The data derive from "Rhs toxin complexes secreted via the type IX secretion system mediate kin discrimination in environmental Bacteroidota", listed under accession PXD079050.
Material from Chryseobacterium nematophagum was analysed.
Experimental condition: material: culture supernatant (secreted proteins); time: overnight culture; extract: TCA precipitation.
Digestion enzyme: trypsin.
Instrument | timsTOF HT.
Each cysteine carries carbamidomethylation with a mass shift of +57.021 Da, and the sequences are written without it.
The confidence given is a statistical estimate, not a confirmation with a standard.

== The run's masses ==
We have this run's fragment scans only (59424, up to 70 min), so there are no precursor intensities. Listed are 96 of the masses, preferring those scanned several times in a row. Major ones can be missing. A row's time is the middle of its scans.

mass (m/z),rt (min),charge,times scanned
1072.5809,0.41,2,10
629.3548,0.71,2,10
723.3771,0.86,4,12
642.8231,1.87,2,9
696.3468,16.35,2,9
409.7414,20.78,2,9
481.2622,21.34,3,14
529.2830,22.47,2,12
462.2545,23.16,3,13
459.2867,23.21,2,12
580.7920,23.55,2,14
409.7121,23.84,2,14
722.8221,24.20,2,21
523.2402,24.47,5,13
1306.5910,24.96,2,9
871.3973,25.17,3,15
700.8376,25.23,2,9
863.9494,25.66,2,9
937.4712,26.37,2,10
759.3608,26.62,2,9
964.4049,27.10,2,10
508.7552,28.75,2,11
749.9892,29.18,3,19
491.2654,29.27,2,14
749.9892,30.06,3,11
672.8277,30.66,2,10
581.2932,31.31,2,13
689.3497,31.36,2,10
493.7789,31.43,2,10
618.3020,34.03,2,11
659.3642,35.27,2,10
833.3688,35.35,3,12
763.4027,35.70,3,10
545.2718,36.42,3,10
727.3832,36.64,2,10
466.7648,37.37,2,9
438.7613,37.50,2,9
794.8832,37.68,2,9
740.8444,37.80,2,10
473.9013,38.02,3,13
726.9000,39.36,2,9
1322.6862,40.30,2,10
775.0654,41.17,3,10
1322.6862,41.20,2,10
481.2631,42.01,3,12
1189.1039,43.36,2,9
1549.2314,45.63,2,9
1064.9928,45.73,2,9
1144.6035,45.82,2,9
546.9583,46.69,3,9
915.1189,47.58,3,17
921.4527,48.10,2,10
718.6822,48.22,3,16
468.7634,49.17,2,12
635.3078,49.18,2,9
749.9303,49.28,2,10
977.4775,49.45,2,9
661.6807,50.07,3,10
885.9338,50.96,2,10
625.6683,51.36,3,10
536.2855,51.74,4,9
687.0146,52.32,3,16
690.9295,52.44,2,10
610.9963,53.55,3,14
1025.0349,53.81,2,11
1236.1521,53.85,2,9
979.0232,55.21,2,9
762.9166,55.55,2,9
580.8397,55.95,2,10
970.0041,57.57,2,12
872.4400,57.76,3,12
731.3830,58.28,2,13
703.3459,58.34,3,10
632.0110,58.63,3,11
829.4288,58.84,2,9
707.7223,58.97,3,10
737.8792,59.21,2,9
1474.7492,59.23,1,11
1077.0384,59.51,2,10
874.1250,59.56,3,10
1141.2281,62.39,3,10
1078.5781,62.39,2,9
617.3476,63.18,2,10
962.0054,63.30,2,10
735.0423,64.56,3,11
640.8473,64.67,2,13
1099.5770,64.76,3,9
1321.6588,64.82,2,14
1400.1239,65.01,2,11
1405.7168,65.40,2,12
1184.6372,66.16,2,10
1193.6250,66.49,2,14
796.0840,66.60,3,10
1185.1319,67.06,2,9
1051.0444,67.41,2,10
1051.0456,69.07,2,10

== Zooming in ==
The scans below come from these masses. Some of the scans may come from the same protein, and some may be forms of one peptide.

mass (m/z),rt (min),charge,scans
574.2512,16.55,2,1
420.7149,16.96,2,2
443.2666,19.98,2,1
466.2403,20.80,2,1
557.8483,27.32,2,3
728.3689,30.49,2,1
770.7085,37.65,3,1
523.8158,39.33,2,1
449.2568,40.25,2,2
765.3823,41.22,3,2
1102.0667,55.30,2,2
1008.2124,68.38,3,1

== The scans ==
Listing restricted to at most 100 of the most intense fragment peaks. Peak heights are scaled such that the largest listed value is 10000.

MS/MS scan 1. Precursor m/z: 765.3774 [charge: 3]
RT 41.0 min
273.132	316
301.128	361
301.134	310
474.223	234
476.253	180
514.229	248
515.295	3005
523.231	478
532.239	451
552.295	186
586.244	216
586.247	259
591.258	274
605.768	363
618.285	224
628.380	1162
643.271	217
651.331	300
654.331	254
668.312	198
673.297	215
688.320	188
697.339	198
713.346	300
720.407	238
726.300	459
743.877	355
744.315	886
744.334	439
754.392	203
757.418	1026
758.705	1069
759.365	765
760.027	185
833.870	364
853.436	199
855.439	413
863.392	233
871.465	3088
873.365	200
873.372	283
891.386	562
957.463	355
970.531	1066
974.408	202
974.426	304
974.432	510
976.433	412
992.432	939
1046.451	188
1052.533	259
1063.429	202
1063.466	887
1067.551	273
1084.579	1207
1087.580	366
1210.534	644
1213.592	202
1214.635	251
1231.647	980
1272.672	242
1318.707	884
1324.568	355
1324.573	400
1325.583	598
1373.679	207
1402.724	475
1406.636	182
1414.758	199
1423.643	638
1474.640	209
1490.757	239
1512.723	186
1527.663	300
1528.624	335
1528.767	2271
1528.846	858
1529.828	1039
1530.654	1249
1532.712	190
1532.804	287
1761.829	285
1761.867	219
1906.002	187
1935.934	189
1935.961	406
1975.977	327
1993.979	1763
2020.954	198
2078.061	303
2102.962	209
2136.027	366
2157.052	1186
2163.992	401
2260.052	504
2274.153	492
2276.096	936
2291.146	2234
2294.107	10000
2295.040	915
Fragment matches: y4 = 515.295; y5 +I = 628.380; y6 +E = 757.418; y7 +N = 871.465; y8 +V = 970.531; y9 +N = 1084.579; y10 +F = 1231.647; y18 = 1993.979; y19 +Y = 2157.052; b2 +HY = 301.128; b5 +GPM = 586.244; b6 +G = 643.271; b7 +T = 744.315; b8 +F = 891.386; b9 +T = 992.432; b10 +A = 1063.466; b10^2 = 532.239; b11 +F = 1210.534; b11^2 = 605.768; b12 +N = 1324.573; b13 +V = 1423.643; b15^2 +NE = 833.870; y9-NH3 = 1067.551; y10-NH3 = 1214.635; y13-H2O = 1532.804; y18-H2O = 1975.977; b7-H2O = 726.300; b8-H2O = 873.372; b9-H2O = 974.426; b10-H2O^2 = 523.231; b13-NH3 = 1406.636; b16-H2O = 1761.829; b19-NH3 = 2102.962; a2 = 273.132; a8 = 863.392; p-H2O^3 = 759.365; p = 2294.107; b12 13C = 1325.583
Top hit: HYGPMGTFTAFNVNEIPKDR
Match probability: 99%
Also possible: none
From: Endonuclease/exonuclease/phosphatase family protein (D1632_04485, A0A3M7LFZ3)

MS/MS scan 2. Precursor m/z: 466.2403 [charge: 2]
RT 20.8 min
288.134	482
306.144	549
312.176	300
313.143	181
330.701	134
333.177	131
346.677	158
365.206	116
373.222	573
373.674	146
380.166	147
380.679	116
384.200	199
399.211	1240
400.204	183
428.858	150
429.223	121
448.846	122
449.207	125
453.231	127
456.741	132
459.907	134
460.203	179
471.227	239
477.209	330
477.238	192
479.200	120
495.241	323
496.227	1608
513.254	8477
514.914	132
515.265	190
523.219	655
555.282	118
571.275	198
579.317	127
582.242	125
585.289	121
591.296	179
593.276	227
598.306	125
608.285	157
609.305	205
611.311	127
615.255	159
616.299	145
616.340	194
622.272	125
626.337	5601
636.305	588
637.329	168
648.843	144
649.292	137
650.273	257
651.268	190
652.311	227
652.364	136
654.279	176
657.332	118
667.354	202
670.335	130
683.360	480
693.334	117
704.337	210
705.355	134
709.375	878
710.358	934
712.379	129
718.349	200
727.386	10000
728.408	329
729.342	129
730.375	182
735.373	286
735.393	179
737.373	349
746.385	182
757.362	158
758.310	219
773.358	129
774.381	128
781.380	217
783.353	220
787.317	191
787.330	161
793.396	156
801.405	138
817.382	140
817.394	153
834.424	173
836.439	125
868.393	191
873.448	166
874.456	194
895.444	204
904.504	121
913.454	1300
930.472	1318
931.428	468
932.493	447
Fragment matches: y2 +HR = 312.176; y3 +S = 399.211; y4 +N = 513.254; y5 +I = 626.337; y6 +T = 727.386; y7 +F = 874.456; b3 +GFT = 306.144; b7 = 757.362; y4-H2O = 495.241; y4-NH3 = 496.227; y5-NH3 = 609.305; y6-H2O = 709.375; y6-NH3 = 710.358; y7-NH3^2 = 429.223; b3-H2O = 288.134; b5-H2O = 515.265
Top hit: GFTINSHR
Match probability: 99%
Also possible: none
From: Endonuclease/exonuclease/phosphatase family protein (D1632_04485, A0A3M7LFZ3)

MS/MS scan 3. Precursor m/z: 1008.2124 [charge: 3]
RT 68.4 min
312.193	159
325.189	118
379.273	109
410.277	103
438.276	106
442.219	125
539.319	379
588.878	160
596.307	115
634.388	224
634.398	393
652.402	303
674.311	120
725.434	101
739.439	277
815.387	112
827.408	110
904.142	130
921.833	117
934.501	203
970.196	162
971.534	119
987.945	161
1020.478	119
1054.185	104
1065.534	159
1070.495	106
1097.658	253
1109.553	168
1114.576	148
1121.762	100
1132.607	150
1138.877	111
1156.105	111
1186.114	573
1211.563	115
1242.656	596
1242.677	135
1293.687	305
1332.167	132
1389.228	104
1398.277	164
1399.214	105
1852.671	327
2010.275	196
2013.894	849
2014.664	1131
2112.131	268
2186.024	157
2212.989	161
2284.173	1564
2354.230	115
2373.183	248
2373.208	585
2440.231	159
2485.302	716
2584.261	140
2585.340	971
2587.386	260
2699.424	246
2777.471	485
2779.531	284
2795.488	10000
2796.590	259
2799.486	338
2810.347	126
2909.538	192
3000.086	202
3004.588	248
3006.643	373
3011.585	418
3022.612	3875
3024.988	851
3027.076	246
Fragment matches: y6 = 725.434; y10^2 = 588.878; y18 = 2112.131; y20 +GD = 2284.173; y21^2 +S = 1186.114; y22^2 +L = 1242.656; y23 +T = 2585.340; y25 +PL = 2795.488; y26^3 +L = 970.196; b3 +NLP = 325.189; b4 +L = 438.276; b5 +T = 539.319; b6 +L = 652.402; b7 +S = 739.439; y21-NH3 = 2354.230; y25-H2O = 2777.471; y25-H2O^2 = 1389.228; b6-H2O = 634.388; a4 = 410.277; p = 3022.612; internal-PLT = 312.193
Top hit: NLPLTLSGDFNLTDDTEPIKILSQHLK
Match probability: 90%
Also possible: none
From: Endonuclease/exonuclease/phosphatase family protein (D1632_04485, A0A3M7LFZ3)

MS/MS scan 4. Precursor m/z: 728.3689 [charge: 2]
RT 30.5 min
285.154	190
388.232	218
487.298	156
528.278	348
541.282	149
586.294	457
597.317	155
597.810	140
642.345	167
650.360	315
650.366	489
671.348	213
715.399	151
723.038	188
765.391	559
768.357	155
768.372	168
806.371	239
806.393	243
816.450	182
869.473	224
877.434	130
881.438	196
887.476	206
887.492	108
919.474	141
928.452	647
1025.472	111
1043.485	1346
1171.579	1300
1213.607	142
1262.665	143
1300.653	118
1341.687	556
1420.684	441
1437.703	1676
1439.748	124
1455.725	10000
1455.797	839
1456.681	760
Fragment matches: y4 = 388.232; y5 +V = 487.298; y6 +Y = 650.360; y7 +D = 765.391; y8 +Y = 928.452; y9 +D = 1043.485; y10 +K = 1171.579; y10^2 = 586.294; y12 +GL = 1341.687; y12^2 = 671.348; b3 +NGL = 285.154; b5 +KD = 528.278; b7 +YD = 806.371; y9-H2O = 1025.472; p = 1455.725
Top hit: NGLKDYDYVGVGR
Match probability: 99%
Also possible: none
From: Endonuclease/exonuclease/phosphatase family protein (D1632_04485, A0A3M7LFZ3)

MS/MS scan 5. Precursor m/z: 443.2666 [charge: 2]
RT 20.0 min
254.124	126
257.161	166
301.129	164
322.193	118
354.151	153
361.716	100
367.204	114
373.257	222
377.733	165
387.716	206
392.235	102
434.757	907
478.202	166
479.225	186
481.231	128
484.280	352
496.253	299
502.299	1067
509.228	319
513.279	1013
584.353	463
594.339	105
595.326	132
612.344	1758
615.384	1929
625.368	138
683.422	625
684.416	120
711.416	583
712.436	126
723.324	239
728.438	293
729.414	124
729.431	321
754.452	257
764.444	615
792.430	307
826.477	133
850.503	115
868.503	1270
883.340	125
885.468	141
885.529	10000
Fragment matches: y3 +VVR = 373.257; y4 +E = 502.299; y5 +L = 615.384; b4 = 513.279; b5 +V = 612.344; b6 +V = 711.416; y2-NH3 = 257.161; y6-NH3 = 754.452; y6-NH3^2 = 377.733; b2-NH3 = 254.124; b4-NH3 = 496.253; b5-H2O = 594.339; b5-NH3 = 595.326; a5 = 584.353; a6 = 683.422; p-NH3^2 = 434.757; p = 885.529
Top hit: NRLEVVR
Match probability: 99%
Also possible: none
From: Endonuclease/exonuclease/phosphatase family protein (D1632_04485, A0A3M7LFZ3)

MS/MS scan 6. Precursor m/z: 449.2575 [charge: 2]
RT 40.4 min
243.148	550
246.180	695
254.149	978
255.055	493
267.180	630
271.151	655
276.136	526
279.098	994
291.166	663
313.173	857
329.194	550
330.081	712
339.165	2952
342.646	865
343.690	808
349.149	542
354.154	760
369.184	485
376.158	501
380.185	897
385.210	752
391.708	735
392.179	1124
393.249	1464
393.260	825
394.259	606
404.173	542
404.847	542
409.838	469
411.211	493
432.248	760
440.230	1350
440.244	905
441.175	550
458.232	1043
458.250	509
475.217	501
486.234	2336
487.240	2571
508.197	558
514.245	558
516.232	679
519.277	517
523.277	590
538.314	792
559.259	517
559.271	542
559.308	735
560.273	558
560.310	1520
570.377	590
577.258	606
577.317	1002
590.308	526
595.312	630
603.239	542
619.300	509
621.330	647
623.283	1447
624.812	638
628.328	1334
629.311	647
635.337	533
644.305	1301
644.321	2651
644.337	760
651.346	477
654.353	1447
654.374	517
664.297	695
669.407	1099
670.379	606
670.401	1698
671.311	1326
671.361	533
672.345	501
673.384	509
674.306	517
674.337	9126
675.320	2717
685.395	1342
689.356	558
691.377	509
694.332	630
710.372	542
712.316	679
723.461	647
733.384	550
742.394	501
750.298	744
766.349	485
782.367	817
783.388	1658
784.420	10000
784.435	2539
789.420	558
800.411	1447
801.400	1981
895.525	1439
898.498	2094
Fragment matches: y2 +VK = 246.180; y3 +F = 393.249; y6 +DYI = 784.420; b3 +IDY = 392.179; b6-H2O = 733.384
Top hit: IDYIFVK
Match probability: 90%
Also possible: none
From: Endonuclease/exonuclease/phosphatase family protein (D1632_04485, A0A3M7LFZ3)

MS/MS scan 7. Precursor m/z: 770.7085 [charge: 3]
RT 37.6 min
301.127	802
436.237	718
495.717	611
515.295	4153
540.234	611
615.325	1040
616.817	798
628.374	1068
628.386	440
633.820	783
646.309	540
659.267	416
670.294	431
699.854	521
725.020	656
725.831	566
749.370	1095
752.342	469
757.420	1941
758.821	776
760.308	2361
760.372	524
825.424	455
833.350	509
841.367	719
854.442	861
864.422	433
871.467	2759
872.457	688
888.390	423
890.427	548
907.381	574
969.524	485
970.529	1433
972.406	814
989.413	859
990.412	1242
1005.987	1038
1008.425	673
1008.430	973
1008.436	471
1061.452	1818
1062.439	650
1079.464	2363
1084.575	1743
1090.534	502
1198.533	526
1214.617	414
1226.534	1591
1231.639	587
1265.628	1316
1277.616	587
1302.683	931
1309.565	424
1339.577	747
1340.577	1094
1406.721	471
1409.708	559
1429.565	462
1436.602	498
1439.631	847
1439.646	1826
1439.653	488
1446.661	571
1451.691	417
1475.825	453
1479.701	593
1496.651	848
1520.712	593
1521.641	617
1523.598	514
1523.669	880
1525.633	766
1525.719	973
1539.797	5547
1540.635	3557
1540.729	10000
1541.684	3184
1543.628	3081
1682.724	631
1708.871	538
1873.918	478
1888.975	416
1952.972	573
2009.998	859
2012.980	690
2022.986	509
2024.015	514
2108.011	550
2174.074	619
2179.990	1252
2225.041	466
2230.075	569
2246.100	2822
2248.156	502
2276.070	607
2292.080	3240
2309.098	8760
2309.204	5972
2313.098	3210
Against scan 1, this peptide measures about 15.99 Da heavier. Recurring here: that scan's b2, y4, y5, y6, y7, y8, y9 and y10. Moved by the same mass: scan 1's b6 to 659.267, b7 to 760.308, b8 to 907.381, b9 to 1008.425, b10 to 1079.464.
Fragment matches: y4 = 515.295; y5 +I = 628.374; y6 +E = 757.420; y7 +N = 871.467; y7^2 = 436.237; y8 +V = 970.529; y9 +N = 1084.575; y10 +F = 1231.639; y11 +A = 1302.683; y15 = 1708.871; y17 +PM[+15.9949] = 1952.972; y18 +G = 2009.998; y19^3 +Y = 725.020; b2 +HY = 301.127; b6 = 659.267; b7 +T = 760.308; b8 +F = 907.381; b9 +T = 1008.425; b10 +A = 1079.464; b10^2 = 540.234; b11 +F = 1226.534; b12 +N = 1340.577; b13 +V = 1439.646; b15 +NE = 1682.724; y7-NH3 = 854.442; y10-NH3 = 1214.617; b9-H2O = 990.412; b9-H2O^2 = 495.717; b10-H2O = 1061.452; b15-NH3^2 = 833.350; a11 = 1198.533; p-CH4SO^3 = 749.370
Top hit: HYGPM[+15.9949]GTFTAFNVNEIPKDR
Match probability: 99%
Also possible: none
From: Endonuclease/exonuclease/phosphatase family protein (D1632_04485, A0A3M7LFZ3)

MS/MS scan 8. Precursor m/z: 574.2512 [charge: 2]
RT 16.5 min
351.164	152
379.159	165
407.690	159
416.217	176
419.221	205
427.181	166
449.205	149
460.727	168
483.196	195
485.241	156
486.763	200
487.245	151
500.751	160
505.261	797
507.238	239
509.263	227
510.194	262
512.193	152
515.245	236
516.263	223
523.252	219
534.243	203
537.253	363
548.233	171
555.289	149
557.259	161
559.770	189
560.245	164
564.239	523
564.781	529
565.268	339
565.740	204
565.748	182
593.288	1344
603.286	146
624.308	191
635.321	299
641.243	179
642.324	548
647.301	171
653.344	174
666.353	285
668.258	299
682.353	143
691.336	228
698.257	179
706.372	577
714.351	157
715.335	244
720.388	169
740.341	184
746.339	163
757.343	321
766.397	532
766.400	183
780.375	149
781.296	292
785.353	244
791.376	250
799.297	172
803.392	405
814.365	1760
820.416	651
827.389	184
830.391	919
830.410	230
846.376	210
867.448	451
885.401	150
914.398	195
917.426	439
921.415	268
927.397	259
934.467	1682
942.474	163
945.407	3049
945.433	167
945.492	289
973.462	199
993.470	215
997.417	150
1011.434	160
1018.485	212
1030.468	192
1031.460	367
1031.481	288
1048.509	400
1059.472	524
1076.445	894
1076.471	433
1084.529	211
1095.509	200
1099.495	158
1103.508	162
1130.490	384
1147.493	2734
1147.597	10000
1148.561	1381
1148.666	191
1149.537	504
Fragment matches: y5 = 505.261; y6 +H = 642.324; y7 +D = 757.343; y8 +G = 814.365; y8^2 = 407.690; y9 +M = 945.407; y10 +M = 1076.445; y4-H2O = 416.217; y5-H2O = 487.245; y6-H2O = 624.308; y9-H2O = 927.397; p-NH3^2 = 565.740
Top hit: AMMGDHAEGTK
Match probability: 99%
Also possible: none
From: Iron-regulated protein (D1631_12755, A0A3M7TGN1)

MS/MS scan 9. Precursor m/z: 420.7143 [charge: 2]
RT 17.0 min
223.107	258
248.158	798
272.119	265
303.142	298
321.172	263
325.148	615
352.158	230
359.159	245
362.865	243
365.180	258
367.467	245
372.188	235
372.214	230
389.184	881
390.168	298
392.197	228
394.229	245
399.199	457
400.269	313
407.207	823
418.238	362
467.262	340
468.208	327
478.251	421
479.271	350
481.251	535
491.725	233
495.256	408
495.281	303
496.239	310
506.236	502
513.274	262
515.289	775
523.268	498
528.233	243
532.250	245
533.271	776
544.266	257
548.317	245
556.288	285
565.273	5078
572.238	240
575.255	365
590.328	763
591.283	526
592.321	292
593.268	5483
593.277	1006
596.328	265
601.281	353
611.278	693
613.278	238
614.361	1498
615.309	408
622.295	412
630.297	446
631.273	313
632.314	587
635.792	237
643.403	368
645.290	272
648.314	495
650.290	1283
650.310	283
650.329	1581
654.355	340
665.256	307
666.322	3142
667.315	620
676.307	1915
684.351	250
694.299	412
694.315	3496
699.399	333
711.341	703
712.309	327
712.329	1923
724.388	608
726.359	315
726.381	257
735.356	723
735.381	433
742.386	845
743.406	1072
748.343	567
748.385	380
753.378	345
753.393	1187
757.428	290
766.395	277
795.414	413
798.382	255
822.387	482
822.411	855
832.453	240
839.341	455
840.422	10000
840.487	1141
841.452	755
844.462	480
Fragment matches: nothing assigned
Top hit: not identified

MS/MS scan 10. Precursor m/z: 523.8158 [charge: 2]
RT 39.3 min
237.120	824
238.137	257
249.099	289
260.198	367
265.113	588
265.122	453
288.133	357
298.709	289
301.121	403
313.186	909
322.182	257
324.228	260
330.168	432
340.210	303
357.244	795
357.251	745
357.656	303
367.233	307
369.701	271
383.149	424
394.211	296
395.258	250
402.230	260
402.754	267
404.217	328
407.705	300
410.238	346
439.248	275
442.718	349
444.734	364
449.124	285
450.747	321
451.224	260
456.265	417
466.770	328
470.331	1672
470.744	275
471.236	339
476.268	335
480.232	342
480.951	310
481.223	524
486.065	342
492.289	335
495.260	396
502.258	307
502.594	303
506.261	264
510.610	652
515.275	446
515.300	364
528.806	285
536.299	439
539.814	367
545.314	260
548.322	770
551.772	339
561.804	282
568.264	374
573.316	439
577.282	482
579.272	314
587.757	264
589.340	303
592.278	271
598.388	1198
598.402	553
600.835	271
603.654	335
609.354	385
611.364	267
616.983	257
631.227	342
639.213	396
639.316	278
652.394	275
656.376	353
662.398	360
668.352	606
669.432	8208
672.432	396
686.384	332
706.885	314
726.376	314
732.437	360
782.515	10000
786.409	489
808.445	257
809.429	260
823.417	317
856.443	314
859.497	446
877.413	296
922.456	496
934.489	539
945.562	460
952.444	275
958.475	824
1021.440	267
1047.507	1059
Fragment matches: y2 +IK = 260.198; y3 +P = 357.251; y4 +L = 470.331; y5 +Q = 598.388; y6 +A = 669.432; y7 +I = 782.515; y8 +Y = 945.562; b2 +TY = 265.122; y6-NH3 = 652.394; a2 = 237.120; p-NH3^2 = 515.300; internal-IAQ = 313.186; internal-LPI = 324.228
Top hit: TYIAQLPIK
Match probability: 99%
Also possible: none
From: Iron-regulated protein (D1631_12755, A0A3M7TGN1)

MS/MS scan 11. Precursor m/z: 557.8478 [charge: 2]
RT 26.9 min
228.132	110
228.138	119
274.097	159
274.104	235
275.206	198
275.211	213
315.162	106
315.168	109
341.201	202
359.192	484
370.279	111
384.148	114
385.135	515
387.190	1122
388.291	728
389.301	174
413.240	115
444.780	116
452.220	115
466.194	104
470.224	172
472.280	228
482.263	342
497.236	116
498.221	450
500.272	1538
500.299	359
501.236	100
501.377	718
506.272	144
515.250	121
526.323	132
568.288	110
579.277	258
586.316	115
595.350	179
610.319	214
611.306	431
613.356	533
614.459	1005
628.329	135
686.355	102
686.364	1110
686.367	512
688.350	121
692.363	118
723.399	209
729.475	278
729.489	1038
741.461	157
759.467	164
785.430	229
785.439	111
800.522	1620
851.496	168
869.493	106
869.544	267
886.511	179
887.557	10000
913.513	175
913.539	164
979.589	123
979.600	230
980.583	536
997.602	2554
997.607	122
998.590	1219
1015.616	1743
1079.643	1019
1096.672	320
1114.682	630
Fragment matches: y2 +KK = 275.206; y3 +L = 388.291; y4 +I = 501.377; y5 +L = 614.459; y6 +D = 729.489; y7 +A = 800.522; y8 +S = 887.557; y9 +Q = 1015.616; b2 +VQ = 228.132; b3 +S = 315.168; b5 +AD = 501.236; y3-H2O = 370.279; y8-H2O = 869.544; y9-H2O = 997.602; y9-NH3 = 998.590; p = 1114.682; internal-SAD = 274.104; internal-SADL = 387.190; internal-ADLI = 413.240
Top hit: VQSADLILKK
Match probability: 99%
Also possible: none
From: Endonuclease/exonuclease/phosphatase family protein (D1632_04485, A0A3M7LFZ3)

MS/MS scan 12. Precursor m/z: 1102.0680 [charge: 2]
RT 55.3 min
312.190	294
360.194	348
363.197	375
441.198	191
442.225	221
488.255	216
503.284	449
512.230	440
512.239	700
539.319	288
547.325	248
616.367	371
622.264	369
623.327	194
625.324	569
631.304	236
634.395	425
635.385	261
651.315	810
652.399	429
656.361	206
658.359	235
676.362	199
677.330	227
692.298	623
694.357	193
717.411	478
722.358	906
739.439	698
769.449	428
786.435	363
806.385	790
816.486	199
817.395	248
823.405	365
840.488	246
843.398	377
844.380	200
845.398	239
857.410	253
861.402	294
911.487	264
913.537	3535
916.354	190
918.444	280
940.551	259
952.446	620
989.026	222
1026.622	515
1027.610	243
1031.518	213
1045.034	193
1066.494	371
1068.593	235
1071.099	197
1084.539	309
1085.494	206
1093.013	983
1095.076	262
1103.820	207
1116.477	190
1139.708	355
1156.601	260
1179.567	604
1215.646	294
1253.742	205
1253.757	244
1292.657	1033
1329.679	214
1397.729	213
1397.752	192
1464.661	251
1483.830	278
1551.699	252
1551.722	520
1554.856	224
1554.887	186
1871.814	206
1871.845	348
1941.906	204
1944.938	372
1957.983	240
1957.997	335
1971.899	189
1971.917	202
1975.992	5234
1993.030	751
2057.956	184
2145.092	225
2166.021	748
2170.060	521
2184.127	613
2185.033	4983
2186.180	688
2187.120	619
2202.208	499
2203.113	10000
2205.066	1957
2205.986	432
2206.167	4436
Relative to scan 3, the neutral mass is about 819.49 Da lighter. Recurring here: that scan's b5, b6 and b7. Shifted by that mass: that scan's y18 to 1292.657 (y11 here), y25 to 1975.992 (y18 here).
Fragment matches: y7 = 817.395; y8 +T = 918.444; y9 +L = 1031.518; y11 +FN = 1292.657; y14 +SGD = 1551.722; y18 = 1975.992; y19^2 +L = 1045.034; b5 = 539.319; b6 +L = 652.399; b7 +S = 739.439; b9 +GD = 911.487; y18-H2O = 1957.983; b6-H2O = 634.395; b6-NH3 = 635.385; p = 2203.113
Top hit: NLPLTLSGDFNLTDDTEPIK
Match probability: 90%
Also possible: none
From: Endonuclease/exonuclease/phosphatase family protein (D1632_04485, A0A3M7LFZ3)

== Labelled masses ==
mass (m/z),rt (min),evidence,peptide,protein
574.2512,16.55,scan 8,AMMGDHAEGTK,Iron-regulated protein (A0A3M7TGN1)
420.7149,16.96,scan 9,unknown,-
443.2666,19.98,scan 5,NRLEVVR,Endonuclease/exonuclease/phosphatase family protein (A0A3M7LFZ3)
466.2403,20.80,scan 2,GFTINSHR,Endonuclease/exonuclease/phosphatase family protein (A0A3M7LFZ3)
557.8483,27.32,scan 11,VQSADLILKK,Endonuclease/exonuclease/phosphatase family protein (A0A3M7LFZ3)
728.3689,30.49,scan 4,NGLKDYDYVGVGR,Endonuclease/exonuclease/phosphatase family protein (A0A3M7LFZ3)
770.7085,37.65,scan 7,HYGPM[+15.9949]GTFTAFNVNEIPKDR,Endonuclease/exonuclease/phosphatase family protein (A0A3M7LFZ3)
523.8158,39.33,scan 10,TYIAQLPIK,Iron-regulated protein (A0A3M7TGN1)
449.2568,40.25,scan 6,IDYIFVK,Endonuclease/exonuclease/phosphatase family protein (A0A3M7LFZ3)
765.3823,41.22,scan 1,HYGPMGTFTAFNVNEIPKDR,Endonuclease/exonuclease/phosphatase family protein (A0A3M7LFZ3)
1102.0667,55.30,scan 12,NLPLTLSGDFNLTDDTEPIK,Endonuclease/exonuclease/phosphatase family protein (A0A3M7LFZ3)
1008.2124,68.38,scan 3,NLPLTLSGDFNLTDDTEPIKILSQHLK,Endonuclease/exonuclease/phosphatase family protein (A0A3M7LFZ3)

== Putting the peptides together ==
- Scans 1, 2, 3, 4, 5, 6, 7, 11 and 12: 8 peptides of Endonuclease/exonuclease/phosphatase family protein (D1632_04485, A0A3M7LFZ3). These scans cover residues 74-86, 103-109, 164-173, 181-207 and 217-251 of its 275 residues.
- Scans 8 and 10: 2 peptides of Iron-regulated protein (D1631_12755, A0A3M7TGN1). These scans cover residues 165-173 and 186-196 of its 290 residues.